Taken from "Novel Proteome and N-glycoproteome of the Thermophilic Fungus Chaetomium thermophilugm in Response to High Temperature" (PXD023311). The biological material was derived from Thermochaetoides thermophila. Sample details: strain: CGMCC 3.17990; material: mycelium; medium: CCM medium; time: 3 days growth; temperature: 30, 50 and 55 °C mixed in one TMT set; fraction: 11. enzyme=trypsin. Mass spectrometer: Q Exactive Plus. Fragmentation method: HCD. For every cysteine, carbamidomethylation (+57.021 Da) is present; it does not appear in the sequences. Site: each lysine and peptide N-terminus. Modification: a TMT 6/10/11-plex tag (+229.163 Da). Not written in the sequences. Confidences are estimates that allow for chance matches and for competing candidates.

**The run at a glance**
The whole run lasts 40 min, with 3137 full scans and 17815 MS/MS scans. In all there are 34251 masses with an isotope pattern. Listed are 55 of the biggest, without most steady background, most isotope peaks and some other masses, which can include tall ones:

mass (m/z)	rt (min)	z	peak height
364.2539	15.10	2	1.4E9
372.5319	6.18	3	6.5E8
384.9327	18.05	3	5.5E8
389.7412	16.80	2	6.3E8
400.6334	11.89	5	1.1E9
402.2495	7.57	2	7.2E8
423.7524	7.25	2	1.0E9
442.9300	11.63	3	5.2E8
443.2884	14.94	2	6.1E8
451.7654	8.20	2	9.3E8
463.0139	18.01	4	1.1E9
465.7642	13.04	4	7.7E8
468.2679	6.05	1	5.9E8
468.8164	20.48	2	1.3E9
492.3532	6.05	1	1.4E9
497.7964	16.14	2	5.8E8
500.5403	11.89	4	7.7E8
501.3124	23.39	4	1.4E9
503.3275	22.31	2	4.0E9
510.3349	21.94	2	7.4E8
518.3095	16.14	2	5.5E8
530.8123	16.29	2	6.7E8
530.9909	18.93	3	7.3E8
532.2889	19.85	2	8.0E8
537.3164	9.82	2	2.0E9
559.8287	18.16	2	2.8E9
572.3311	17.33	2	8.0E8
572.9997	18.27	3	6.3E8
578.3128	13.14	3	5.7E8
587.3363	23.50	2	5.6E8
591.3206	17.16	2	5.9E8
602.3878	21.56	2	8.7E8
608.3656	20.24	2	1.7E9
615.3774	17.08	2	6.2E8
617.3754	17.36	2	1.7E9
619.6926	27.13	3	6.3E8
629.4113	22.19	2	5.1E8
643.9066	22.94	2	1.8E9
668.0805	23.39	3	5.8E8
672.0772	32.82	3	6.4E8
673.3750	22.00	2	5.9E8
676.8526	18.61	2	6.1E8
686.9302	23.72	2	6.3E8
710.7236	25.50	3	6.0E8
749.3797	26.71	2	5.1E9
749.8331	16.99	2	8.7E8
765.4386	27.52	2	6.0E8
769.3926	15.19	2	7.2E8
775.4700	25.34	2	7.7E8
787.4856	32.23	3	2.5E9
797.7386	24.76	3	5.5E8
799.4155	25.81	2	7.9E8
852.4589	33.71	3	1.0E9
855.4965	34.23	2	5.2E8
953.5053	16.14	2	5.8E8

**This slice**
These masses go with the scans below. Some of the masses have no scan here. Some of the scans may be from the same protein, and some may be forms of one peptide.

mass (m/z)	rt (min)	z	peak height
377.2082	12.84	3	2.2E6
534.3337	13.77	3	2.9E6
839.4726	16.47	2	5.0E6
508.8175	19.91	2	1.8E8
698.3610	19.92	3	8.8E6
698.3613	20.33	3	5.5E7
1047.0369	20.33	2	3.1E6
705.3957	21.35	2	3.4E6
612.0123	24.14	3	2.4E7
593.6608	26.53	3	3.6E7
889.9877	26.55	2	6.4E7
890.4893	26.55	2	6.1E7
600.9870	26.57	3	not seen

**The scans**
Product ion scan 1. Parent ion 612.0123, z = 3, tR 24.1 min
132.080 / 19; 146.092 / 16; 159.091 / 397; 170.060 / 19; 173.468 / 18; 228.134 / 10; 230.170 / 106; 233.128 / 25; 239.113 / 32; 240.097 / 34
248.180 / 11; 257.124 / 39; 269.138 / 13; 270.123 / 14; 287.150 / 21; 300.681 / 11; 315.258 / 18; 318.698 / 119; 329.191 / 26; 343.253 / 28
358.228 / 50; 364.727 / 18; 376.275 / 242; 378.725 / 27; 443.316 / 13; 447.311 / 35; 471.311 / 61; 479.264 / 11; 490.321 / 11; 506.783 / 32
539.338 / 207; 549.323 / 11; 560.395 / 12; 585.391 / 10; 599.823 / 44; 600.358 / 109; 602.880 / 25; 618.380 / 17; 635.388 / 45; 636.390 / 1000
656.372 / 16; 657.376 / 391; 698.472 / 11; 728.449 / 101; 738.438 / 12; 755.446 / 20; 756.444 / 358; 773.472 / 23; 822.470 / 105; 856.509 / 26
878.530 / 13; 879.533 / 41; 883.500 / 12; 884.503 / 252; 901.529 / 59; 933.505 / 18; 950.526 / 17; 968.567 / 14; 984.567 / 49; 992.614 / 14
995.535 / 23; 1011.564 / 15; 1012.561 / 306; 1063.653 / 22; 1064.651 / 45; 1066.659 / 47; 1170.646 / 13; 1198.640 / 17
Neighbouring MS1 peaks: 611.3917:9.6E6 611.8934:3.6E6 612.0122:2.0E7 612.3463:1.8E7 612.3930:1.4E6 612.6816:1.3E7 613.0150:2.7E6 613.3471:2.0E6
Possible identities:
- QIEGVQQWPYK (prob. 99%)
From: T-complex protein 1 subunit gamma (CTHT_0002430, G0RZC0, Chaetomium thermophilum)
Peak identities: 376.28 is y1, 539.34 is y2, 636.39 is y3, 318.70 is y3^2, 822.47 is y4, 950.53 is y5, 358.23 is b1, 471.31 is b2, 600.36 is b3, 657.38 is b4, 756.44 is b5, 884.50 is b6, 1012.56 is b7, 1198.64 is b8, 618.38 is y3-H2O, 933.51 is y5-NH3, 738.44 is b5-H2O, 995.54 is b7-NH3, 443.32 is a2, 728.45 is a5, 856.51 is a6, 984.57 is a7, 1170.65 is a8, 228.13 is internal VQ, 257.12 is internal QQ, 159.09 is immonium W, 230.17 is intact tag

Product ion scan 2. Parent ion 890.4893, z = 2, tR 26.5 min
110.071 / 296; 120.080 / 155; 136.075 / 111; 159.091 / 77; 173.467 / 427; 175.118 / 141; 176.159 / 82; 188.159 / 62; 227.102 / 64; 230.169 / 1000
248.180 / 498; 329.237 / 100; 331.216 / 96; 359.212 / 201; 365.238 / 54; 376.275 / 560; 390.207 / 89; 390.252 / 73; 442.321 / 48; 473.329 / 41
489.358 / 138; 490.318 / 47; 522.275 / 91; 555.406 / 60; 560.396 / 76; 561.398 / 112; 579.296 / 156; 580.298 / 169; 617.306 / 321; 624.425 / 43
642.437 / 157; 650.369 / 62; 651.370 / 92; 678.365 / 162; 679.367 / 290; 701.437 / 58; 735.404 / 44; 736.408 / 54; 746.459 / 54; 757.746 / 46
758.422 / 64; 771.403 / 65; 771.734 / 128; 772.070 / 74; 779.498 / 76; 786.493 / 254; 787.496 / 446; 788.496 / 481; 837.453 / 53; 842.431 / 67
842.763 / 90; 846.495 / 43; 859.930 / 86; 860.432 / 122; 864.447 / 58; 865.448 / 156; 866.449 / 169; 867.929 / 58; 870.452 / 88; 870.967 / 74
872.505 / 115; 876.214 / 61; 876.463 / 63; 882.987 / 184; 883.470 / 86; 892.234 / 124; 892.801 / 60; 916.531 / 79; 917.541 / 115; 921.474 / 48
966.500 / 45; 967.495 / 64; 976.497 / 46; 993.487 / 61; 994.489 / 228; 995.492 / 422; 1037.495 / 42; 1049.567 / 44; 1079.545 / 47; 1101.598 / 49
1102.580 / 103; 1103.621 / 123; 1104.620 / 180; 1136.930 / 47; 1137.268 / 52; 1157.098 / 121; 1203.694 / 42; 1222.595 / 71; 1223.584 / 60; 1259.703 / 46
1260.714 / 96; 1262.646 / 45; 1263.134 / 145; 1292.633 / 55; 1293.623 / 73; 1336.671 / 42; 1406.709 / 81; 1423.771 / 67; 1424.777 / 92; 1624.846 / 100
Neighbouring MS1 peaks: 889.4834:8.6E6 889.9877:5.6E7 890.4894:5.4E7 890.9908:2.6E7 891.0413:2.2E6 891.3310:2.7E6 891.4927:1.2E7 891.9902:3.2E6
Possible identities:
- EYGVWEPEAIK isolated at M+1 (prob. 99%)
From: T-complex protein 1 subunit gamma (CTHT_0002430, G0RZC0, Chaetomium thermophilum)
Peak identities: 376.28 is y1, 489.36 is y2, 560.40 is y3, 786.49 is y5, 359.21 is b1, 522.28 is b2, 579.30 is b3, 678.37 is b4, 864.45 is b5, 993.49 is b6, 331.22 is a1, 650.37 is a4, 136.08 is immonium Y, 159.09 is immonium W, 230.17 is intact tag, 561.40 is y3 M+1, 580.30 is b3 M+1, 651.37 is a4 M+1, 679.37 is b4 M+1, 787.50 is y5 M+1, 865.45 is b5 M+1, 866.45 is b5 M+2, 994.49 is b6 M+1

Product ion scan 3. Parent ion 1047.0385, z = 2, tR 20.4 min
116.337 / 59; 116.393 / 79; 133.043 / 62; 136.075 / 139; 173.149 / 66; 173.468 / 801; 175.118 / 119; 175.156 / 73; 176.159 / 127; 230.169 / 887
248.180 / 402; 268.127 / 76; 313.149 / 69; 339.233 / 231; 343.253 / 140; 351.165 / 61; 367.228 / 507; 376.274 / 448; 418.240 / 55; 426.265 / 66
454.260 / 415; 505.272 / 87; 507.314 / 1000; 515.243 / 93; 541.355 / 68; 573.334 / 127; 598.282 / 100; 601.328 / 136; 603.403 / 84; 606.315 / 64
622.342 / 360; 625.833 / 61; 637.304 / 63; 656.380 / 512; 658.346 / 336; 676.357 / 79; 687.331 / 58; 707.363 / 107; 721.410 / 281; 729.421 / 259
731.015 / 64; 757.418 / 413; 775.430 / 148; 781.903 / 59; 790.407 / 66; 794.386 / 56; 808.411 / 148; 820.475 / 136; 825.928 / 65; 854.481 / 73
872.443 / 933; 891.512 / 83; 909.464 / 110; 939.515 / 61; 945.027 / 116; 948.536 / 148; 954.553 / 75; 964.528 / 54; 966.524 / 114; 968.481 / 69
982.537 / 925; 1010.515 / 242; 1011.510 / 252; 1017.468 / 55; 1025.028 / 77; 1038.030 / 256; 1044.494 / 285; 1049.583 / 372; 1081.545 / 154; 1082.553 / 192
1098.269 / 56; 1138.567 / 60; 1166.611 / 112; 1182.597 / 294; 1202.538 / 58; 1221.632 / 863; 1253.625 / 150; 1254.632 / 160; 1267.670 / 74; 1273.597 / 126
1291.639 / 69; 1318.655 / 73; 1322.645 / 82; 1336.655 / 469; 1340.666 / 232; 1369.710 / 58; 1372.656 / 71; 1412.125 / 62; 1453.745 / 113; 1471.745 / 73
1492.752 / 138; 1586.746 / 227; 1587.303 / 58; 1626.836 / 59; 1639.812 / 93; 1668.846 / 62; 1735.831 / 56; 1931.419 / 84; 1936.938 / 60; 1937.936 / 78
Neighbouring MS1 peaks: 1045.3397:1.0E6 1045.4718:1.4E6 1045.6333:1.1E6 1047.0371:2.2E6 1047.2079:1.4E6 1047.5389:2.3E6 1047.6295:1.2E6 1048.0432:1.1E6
Possible identities:
- HSFGVN(+0.98)GDTGAVVDMK (prob. 99%)
From: T-complex protein 1 subunit gamma (CTHT_0002430, G0RZC0, Chaetomium thermophilum)
Peak identities: 376.27 is y1, 507.31 is y2, 622.34 is y3, 721.41 is y4, 820.48 is y5, 891.51 is y6, 948.54 is y7, 1049.58 is y8, 1221.63 is y10, 1336.66 is y11, 1492.75 is y13, 1639.81 is y14, 367.23 is b1, 454.26 is b2, 601.33 is b3, 658.35 is b4, 757.42 is b5, 872.44 is b6, 1044.49 is b8, 1273.60 is b11, 637.30 is b11^2, 1372.66 is b12, 1471.75 is b13, 1586.75 is b14, 1318.66 is y11-H2O, 339.23 is a1, 426.27 is a2, 573.33 is a3, 729.42 is a5, 1038.03 is p-H2O^2, 230.17 is intact tag

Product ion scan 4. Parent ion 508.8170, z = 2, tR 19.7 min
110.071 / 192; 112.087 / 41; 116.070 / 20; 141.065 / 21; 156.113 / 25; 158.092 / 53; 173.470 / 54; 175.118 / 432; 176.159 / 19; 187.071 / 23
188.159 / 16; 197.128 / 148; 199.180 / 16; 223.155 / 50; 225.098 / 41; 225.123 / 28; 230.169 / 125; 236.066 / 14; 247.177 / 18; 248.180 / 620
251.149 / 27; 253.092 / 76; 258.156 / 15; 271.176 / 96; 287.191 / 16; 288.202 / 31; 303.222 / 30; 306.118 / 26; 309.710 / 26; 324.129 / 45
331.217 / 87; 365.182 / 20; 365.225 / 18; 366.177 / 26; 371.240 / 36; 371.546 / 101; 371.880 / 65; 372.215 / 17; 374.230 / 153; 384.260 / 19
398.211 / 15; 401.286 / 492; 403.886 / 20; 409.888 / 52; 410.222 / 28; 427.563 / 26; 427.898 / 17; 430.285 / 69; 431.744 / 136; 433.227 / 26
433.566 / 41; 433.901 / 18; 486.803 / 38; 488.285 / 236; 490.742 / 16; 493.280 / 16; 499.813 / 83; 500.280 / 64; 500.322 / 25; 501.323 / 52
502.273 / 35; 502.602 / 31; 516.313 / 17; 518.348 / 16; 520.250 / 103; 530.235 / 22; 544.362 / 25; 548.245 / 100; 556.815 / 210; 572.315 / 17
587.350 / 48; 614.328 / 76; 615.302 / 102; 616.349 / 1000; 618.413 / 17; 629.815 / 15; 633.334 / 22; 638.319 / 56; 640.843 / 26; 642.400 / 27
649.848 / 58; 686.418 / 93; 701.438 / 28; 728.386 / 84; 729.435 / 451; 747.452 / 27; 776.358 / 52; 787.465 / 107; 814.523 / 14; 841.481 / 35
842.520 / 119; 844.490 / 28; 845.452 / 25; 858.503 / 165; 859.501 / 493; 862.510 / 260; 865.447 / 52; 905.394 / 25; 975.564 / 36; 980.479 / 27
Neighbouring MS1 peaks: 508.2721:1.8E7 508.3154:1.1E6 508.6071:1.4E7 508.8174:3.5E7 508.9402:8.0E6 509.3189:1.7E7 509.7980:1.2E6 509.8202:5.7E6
Possible identities:
- TVADIIR (prob. 99%)
From: T-complex protein 1 subunit gamma (CTHT_0002430, G0RZC0, Chaetomium thermophilum)
Peak identities: 175.12 is y1, 288.20 is y2, 401.29 is y3, 516.31 is y4, 587.35 is y5, 686.42 is y6, 331.22 is b1, 430.29 is b2, 501.32 is b3, 616.35 is b4, 729.44 is b5, 842.52 is b6, 158.09 is y1-NH3, 271.18 is y2-NH3, 384.26 is y3-NH3, 303.22 is a1, 701.44 is a5, 814.52 is a6, 499.81 is p-H2O^2, 112.09 is immonium R-NH3, 230.17 is intact tag

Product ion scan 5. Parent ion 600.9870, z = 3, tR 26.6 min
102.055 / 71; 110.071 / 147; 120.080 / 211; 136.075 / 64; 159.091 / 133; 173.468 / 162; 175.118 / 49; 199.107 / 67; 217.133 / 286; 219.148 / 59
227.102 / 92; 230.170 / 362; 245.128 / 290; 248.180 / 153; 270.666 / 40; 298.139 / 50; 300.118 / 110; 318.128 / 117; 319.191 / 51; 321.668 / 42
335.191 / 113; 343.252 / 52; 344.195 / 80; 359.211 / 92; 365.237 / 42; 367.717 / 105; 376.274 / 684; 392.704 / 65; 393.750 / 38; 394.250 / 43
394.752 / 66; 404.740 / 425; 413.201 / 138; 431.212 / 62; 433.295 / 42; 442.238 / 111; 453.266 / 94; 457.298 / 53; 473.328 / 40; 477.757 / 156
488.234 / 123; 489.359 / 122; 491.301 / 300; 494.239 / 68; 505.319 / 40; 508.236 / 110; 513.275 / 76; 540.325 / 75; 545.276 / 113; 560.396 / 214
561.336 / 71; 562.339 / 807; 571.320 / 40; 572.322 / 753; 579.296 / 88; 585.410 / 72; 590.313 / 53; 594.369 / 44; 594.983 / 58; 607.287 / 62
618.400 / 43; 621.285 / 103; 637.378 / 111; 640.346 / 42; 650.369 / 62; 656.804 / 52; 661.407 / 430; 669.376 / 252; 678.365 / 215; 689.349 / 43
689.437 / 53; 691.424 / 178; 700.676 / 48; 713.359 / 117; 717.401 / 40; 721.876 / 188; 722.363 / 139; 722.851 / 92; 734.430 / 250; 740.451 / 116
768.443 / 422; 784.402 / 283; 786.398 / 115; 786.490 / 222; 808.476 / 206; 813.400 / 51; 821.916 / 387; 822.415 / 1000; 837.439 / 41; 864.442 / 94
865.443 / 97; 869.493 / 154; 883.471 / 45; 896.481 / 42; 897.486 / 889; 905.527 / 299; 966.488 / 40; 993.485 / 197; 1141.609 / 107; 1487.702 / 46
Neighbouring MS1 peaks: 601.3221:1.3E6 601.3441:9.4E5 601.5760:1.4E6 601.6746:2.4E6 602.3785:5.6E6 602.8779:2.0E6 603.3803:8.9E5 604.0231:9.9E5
Possible identities:
- EYGVWEPEAIK plus a sodium ion in place of a proton (+21.982 Da), site not determined (prob. 90%)
From: T-complex protein 1 subunit gamma (CTHT_0002430, G0RZC0, Chaetomium thermophilum)
Peak identities: 376.27 is y1, 489.36 is y2, 560.40 is y3, 689.44 is y4, 786.49 is y5, 393.75 is y5^2, 640.35 is y9^2, 721.88 is y10^2, 359.21 is b1, 579.30 is b3, 678.37 is b4, 864.44 is b5, 713.36 is y10-NH3^2, 650.37 is a4, 594.98 is p-H2O^3, 102.06 is immonium E, 136.08 is immonium Y, 159.09 is immonium W, 230.17 is intact tag, 865.44 is b5 M+1

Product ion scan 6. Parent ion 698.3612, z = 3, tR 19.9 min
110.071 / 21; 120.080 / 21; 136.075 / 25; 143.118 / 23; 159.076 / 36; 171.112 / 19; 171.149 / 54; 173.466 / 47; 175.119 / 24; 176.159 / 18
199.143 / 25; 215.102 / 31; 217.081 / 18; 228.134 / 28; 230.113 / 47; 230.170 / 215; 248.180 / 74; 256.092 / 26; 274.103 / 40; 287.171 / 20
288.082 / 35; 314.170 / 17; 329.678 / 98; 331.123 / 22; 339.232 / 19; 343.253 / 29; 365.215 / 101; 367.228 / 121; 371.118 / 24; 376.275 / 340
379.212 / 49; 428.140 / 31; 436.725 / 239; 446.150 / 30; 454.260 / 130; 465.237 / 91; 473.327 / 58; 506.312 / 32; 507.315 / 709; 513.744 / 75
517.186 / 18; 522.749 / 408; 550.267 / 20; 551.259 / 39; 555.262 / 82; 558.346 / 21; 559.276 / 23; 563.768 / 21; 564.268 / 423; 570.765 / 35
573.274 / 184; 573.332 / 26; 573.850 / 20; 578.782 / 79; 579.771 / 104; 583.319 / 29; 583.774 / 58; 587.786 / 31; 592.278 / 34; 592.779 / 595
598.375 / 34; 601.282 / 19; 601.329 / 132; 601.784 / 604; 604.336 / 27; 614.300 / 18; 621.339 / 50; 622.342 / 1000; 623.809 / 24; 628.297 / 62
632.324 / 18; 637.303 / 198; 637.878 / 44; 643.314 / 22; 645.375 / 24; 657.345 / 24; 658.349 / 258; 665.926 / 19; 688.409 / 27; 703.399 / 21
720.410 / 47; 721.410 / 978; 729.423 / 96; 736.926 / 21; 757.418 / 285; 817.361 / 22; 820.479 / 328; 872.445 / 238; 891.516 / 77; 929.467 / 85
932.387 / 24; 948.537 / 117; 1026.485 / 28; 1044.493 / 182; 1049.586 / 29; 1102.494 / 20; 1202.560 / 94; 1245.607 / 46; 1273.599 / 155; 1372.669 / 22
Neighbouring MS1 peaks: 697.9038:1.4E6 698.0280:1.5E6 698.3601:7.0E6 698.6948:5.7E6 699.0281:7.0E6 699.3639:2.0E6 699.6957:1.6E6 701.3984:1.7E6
Same neutral mass as scan 3, at another charge and at about the same time. The peaks in common include scan 3's y1, y2, y3, y4, y5, y6, y7 and y8.
Possible identities:
- HSFGVN(+0.98)GDTGAVVDMK (prob. 99%)
From: T-complex protein 1 subunit gamma (CTHT_0002430, G0RZC0, Chaetomium thermophilum)
Peak identities: 376.28 is y1, 507.32 is y2, 622.34 is y3, 721.41 is y4, 820.48 is y5, 891.52 is y6, 948.54 is y7, 1049.59 is y8, 367.23 is b1, 454.26 is b2, 601.33 is b3, 658.35 is b4, 329.68 is b4^2, 757.42 is b5, 379.21 is b5^2, 872.45 is b6, 436.73 is b6^2, 929.47 is b7, 465.24 is b7^2, 1044.49 is b8, 522.75 is b8^2, 573.27 is b9^2, 1202.56 is b10, 601.78 is b10^2, 1273.60 is b11, 637.30 is b11^2, 1372.67 is b12, 604.34 is y3-H2O, 703.40 is y4-H2O, 583.32 is b3-H2O, 1026.49 is b8-H2O, 513.74 is b8-H2O^2, 564.27 is b9-H2O^2, 592.78 is b10-H2O^2, 628.30 is b11-H2O^2, 339.23 is a1, 573.33 is a3, 729.42 is a5, 1245.61 is a11, 143.12 is internal AV-CO, 159.08 is internal TG, 171.11 is internal AV, 171.15 is internal VV-CO, 199.14 is internal VV, 215.10 is internal VN(+0.98), 217.08 is internal DT, 228.13 is internal GAV, 230.11 is internal TGA, 256.09 is internal GDT-H2O, 274.10 is internal GDT, 288.08 is internal N(+0.98)GD, 314.17 is internal VVD, 331.12 is internal GDTG, 110.07 is immonium H, 120.08 is immonium F, 230.17 is intact tag

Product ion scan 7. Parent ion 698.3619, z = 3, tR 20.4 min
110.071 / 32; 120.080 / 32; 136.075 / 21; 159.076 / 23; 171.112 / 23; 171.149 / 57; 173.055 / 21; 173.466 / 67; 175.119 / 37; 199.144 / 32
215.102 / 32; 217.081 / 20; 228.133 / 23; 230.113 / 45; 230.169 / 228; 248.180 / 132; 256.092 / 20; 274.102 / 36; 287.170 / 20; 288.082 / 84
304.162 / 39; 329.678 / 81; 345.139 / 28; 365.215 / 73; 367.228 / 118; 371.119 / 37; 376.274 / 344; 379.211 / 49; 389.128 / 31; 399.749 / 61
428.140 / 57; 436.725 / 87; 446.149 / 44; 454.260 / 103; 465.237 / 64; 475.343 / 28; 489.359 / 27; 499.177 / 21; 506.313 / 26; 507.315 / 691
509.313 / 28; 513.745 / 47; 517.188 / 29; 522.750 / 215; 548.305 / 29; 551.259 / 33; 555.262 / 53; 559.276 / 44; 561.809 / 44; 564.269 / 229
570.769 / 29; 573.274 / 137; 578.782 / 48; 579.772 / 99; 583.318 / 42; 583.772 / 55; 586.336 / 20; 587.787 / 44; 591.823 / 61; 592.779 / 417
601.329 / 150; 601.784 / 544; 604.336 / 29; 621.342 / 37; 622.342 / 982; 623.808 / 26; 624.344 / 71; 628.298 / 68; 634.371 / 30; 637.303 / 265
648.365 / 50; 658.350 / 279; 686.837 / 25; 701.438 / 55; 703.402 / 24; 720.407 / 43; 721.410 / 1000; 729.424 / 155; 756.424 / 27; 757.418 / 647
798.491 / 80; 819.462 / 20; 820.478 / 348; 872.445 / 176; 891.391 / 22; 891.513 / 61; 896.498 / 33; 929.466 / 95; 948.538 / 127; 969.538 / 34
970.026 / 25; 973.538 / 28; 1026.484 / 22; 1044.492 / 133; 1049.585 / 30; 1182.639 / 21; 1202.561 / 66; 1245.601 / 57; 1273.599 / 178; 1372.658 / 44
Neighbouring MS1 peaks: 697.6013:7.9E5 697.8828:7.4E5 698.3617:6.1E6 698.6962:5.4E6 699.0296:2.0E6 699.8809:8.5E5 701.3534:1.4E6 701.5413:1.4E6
The same neutral mass as scan 3, in a different charge state and at about the same time. Shared peaks include scan 3's y1, y2, y3, y4, y5, y6, y7 and y8.
Possible identities:
- HSFGVN(+0.98)GDTGAVVDMK (prob. 99%)
From: T-complex protein 1 subunit gamma (CTHT_0002430, G0RZC0, Chaetomium thermophilum)
Peak identities: 376.27 is y1, 507.32 is y2, 622.34 is y3, 721.41 is y4, 820.48 is y5, 891.51 is y6, 948.54 is y7, 1049.59 is y8, 367.23 is b1, 454.26 is b2, 601.33 is b3, 658.35 is b4, 329.68 is b4^2, 757.42 is b5, 379.21 is b5^2, 872.45 is b6, 436.73 is b6^2, 929.47 is b7, 465.24 is b7^2, 1044.49 is b8, 522.75 is b8^2, 573.27 is b9^2, 1202.56 is b10, 601.78 is b10^2, 1273.60 is b11, 637.30 is b11^2, 1372.66 is b12, 686.84 is b12^2, 604.34 is y3-H2O, 703.40 is y4-H2O, 583.32 is b3-H2O, 1026.48 is b8-H2O, 513.75 is b8-H2O^2, 564.27 is b9-H2O^2, 592.78 is b10-H2O^2, 628.30 is b11-H2O^2, 729.42 is a5, 1245.60 is a11, 159.08 is internal TG, 171.11 is internal AV, 171.15 is internal VV-CO, 173.06 is internal N(+0.98)G, 199.14 is internal VV, 215.10 is internal VN(+0.98), 217.08 is internal DT, 228.13 is internal GAV, 230.11 is internal TGA, 256.09 is internal GDT-H2O, 274.10 is internal GDT, 288.08 is internal N(+0.98)GD, 304.16 is internal FGV, 345.14 is internal DTGA, 389.13 is internal N(+0.98)GDT, 110.07 is immonium H, 120.08 is immonium F, 230.17 is intact tag

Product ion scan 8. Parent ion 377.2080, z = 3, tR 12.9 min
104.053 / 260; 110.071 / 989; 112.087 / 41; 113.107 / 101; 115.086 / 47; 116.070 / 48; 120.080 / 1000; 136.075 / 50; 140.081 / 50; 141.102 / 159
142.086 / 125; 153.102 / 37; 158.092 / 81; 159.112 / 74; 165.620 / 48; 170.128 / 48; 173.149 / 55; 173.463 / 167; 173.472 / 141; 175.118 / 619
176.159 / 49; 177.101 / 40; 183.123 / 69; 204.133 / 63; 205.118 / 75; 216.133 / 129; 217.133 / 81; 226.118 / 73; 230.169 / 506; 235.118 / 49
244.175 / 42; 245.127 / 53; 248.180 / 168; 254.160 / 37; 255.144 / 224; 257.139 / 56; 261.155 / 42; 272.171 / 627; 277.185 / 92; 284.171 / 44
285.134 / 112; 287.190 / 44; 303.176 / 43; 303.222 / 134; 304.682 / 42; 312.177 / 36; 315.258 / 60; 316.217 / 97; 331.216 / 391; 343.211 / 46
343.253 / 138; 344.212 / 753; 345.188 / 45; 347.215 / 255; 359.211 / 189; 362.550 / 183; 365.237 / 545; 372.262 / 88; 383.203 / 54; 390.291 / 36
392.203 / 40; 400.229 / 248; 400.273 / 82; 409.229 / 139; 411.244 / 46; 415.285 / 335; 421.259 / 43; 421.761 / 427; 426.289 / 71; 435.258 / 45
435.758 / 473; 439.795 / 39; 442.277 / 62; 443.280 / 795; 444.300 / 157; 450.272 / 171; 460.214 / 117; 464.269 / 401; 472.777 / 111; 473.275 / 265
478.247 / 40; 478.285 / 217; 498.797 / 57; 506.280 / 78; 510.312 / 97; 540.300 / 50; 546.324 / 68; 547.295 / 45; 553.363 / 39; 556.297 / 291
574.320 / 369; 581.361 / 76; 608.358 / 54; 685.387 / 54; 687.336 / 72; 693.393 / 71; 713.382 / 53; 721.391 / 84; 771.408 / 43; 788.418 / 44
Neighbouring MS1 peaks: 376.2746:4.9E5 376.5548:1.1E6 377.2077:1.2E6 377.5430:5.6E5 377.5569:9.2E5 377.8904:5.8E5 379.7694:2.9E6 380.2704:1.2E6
Possible identities:
- NVMFHPR (prob. 99%)
From: T-complex protein 1 subunit gamma (CTHT_0002430, G0RZC0, Chaetomium thermophilum)
Peak identities: 175.12 is y1, 272.17 is y2, 409.23 is y3, 205.12 is y3^2, 556.30 is y4, 687.34 is y5, 344.21 is b1, 443.28 is b2, 574.32 is b3, 721.39 is b4, 158.09 is y1-NH3, 254.16 is y2-H2O, 255.14 is y2-NH3, 392.20 is y3-NH3, 316.22 is a1, 415.29 is a2, 546.32 is a3, 693.39 is a4, 235.12 is internal HP, 257.14 is internal FH-CO, 285.13 is internal FH, 104.05 is immonium M, 110.07 is immonium H, 112.09 is immonium R-NH3, 120.08 is immonium F, 230.17 is intact tag

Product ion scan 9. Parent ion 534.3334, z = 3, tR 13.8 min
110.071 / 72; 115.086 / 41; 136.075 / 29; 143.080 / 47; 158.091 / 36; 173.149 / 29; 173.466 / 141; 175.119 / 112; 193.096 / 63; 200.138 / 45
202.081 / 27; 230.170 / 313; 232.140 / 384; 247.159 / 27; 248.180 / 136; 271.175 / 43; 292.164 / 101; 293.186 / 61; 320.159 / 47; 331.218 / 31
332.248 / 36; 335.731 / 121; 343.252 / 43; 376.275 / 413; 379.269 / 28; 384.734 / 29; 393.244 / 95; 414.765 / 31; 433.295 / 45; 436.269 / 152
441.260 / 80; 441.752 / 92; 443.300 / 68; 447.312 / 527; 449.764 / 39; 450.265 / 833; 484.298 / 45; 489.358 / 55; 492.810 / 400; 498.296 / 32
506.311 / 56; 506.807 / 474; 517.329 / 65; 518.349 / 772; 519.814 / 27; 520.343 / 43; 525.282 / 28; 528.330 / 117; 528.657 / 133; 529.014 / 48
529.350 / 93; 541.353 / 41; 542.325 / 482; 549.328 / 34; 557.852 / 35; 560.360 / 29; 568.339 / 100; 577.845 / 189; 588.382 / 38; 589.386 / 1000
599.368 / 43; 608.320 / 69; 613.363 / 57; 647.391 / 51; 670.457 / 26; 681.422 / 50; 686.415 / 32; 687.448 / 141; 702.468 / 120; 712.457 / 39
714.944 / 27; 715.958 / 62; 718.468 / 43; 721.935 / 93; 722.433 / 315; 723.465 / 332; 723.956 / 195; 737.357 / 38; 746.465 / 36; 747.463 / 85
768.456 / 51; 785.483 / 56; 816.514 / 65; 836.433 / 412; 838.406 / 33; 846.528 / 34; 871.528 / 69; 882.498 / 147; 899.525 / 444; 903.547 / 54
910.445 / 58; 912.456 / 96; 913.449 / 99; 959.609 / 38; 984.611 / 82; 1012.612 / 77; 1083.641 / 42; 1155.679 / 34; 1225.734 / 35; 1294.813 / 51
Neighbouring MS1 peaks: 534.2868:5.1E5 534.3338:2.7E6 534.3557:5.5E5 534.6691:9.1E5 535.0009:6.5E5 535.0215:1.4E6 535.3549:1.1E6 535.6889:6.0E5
Possible identities:
- RAQISNIAAAK (prob. 99%)
From: T-complex protein 1 subunit gamma (CTHT_0002430, G0RZC0, Chaetomium thermophilum)
Peak identities: 376.28 is y1, 447.31 is y2, 518.35 is y3, 589.39 is y4, 702.47 is y5, 816.51 is y6, 903.55 is y7, 293.19 is b3^2, 785.48 is b5, 393.24 is b5^2, 899.53 is b6, 450.27 is b6^2, 1012.61 is b7, 506.81 is b7^2, 1083.64 is b8, 542.33 is b8^2, 577.85 is b9^2, 613.36 is b10^2, 568.34 is b3-NH3, 681.42 is b4-NH3, 768.46 is b5-NH3, 384.73 is b5-NH3^2, 882.50 is b6-NH3, 441.26 is b6-H2O^2, 441.75 is b6-NH3^2, 498.30 is b7-NH3^2, 871.53 is a6, 984.61 is a7, 528.33 is p-H2O^3, 528.66 is p-NH3^3, 115.09 is internal AA-CO, 143.08 is internal AA, 202.08 is internal SN, 230.17 is intact tag

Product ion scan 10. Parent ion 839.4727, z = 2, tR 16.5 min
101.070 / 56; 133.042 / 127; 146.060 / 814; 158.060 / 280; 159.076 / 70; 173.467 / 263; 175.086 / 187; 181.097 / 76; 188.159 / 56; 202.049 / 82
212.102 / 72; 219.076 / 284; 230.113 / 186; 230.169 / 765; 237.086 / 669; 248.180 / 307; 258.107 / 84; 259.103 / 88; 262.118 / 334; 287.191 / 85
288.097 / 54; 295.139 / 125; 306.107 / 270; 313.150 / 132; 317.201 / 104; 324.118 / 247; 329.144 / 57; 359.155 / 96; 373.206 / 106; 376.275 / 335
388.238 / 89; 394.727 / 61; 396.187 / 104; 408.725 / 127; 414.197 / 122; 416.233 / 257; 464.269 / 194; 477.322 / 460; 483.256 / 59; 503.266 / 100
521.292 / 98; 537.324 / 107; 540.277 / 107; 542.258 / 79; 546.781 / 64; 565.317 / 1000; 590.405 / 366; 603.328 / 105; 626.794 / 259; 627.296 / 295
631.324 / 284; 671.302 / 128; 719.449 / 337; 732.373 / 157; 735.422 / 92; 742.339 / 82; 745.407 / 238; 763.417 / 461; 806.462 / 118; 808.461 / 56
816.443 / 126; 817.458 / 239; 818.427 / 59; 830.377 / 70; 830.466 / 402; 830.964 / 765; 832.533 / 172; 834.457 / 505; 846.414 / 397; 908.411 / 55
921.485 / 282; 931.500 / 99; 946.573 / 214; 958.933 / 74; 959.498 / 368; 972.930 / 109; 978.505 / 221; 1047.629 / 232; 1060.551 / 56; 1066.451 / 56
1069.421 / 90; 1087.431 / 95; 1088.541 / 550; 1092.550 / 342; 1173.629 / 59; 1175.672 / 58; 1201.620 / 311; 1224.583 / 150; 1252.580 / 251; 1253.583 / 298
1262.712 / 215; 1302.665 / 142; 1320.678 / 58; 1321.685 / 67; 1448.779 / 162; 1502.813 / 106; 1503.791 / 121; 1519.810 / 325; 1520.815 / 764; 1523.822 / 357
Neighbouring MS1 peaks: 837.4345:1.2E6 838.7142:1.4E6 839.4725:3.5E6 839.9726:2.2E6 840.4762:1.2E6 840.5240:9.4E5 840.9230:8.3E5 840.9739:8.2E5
Possible identities:
- GESQTNIEITK (prob. 99%)
From: T-complex protein 1 subunit gamma (CTHT_0002430, G0RZC0, Chaetomium thermophilum)
Peak identities: 376.28 is y1, 477.32 is y2, 590.41 is y3, 719.45 is y4, 832.53 is y5, 946.57 is y6, 1047.63 is y7, 1175.67 is y8, 1262.71 is y9, 287.19 is b1, 416.23 is b2, 503.27 is b3, 631.32 is b4, 732.37 is b5, 846.41 is b6, 959.50 is b7, 1088.54 is b8, 1201.62 is b9, 1302.67 is b10, 388.24 is a2, 603.33 is a4, 931.50 is a7, 1060.55 is a8, 1173.63 is a9, 830.47 is p-H2O^2, 830.96 is p-NH3^2, 101.07 is immonium Q, 230.17 is intact tag

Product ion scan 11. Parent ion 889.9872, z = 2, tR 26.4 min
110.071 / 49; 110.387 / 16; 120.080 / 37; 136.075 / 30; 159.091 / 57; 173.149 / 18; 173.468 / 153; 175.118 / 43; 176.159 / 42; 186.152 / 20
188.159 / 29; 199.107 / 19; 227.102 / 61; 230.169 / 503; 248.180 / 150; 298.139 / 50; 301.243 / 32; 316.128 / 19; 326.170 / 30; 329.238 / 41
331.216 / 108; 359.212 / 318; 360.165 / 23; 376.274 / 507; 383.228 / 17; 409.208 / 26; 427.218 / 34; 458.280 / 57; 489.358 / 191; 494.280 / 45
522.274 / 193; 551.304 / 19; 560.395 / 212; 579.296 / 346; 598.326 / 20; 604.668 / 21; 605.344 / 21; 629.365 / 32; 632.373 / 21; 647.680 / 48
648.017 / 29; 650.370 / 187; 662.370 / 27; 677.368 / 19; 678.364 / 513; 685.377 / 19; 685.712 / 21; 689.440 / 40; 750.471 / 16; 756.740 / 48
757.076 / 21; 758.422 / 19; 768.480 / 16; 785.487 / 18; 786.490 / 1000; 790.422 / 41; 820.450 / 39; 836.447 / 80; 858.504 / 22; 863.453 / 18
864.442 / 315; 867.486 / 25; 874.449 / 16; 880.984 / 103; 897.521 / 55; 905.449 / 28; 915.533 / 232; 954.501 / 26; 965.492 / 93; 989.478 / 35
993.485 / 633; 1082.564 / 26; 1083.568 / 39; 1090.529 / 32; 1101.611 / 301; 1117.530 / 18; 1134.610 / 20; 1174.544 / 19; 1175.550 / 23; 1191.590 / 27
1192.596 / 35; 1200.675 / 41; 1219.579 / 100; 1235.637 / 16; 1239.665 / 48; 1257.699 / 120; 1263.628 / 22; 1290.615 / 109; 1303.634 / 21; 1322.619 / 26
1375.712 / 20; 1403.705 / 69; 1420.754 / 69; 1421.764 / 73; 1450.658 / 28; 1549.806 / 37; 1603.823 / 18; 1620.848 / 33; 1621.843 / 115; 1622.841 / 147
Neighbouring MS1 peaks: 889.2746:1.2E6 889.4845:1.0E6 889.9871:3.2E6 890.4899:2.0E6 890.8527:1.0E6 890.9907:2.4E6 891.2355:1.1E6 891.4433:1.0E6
Relative to scan 5, this peptide measures about 21.98 Da lighter. The peaks in common include scan 5's b3, b4, b5, y1, y2, y3, y4 and y5.
Possible identities:
- EYGVWEPEAIK (prob. 99%)
From: T-complex protein 1 subunit gamma (CTHT_0002430, G0RZC0, Chaetomium thermophilum)
Peak identities: 376.27 is y1, 489.36 is y2, 560.40 is y3, 689.44 is y4, 786.49 is y5, 915.53 is y6, 1101.61 is y7, 551.30 is y7^2, 1200.68 is y8, 1257.70 is y9, 1420.75 is y10, 359.21 is b1, 522.27 is b2, 579.30 is b3, 678.36 is b4, 864.44 is b5, 993.49 is b6, 1090.53 is b7, 1219.58 is b8, 1290.62 is b9, 1403.71 is b10, 768.48 is y5-H2O, 897.52 is y6-H2O, 331.22 is a1, 494.28 is a2, 650.37 is a4, 836.45 is a5, 965.49 is a6, 1191.59 is a8, 1375.71 is a10, 880.98 is p-H2O^2, 199.11 is internal EP-CO, 227.10 is internal EP, 298.14 is internal PEA, 316.13 is internal WE, 136.08 is immonium Y, 159.09 is immonium W, 230.17 is intact tag, 1192.60 is a8 M+1, 1421.76 is y10 M+1

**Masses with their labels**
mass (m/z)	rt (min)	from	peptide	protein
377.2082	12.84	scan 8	NVMFHPR	T-complex protein 1 subunit gamma (G0RZC0)
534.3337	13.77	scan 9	RAQISNIAAAK	T-complex protein 1 subunit gamma (G0RZC0)
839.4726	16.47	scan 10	GESQTNIEITK	T-complex protein 1 subunit gamma (G0RZC0)
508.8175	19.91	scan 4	TVADIIR	T-complex protein 1 subunit gamma (G0RZC0)
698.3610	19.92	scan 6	HSFGVN(+0.98)GDTGAVVDMK	T-complex protein 1 subunit gamma (G0RZC0)
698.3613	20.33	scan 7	HSFGVN(+0.98)GDTGAVVDMK	T-complex protein 1 subunit gamma (G0RZC0)
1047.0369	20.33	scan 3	HSFGVN(+0.98)GDTGAVVDMK	T-complex protein 1 subunit gamma (G0RZC0)
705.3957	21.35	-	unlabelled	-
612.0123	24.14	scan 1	QIEGVQQWPYK	T-complex protein 1 subunit gamma (G0RZC0)
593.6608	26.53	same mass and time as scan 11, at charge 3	EYGVWEPEAIK	T-complex protein 1 subunit gamma (G0RZC0)
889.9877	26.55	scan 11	EYGVWEPEAIK	T-complex protein 1 subunit gamma (G0RZC0)
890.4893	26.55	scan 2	EYGVWEPEAIK isolated at M+1	T-complex protein 1 subunit gamma (G0RZC0)
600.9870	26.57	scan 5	EYGVWEPEAIK plus a sodium ion in place of a proton (+21.982 Da), site not determined	T-complex protein 1 subunit gamma (G0RZC0)

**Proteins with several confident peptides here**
- Scans 1, 2, 3, 4, 5, 6, 7, 8, 9, 10 and 11: 7 peptides of T-complex protein 1 subunit gamma (CTHT_0002430, G0RZC0, Chaetomium thermophilum). These scans cover residues 43-60, 272-282, 422-428, 450-460 and 497-523 of its 562 residues.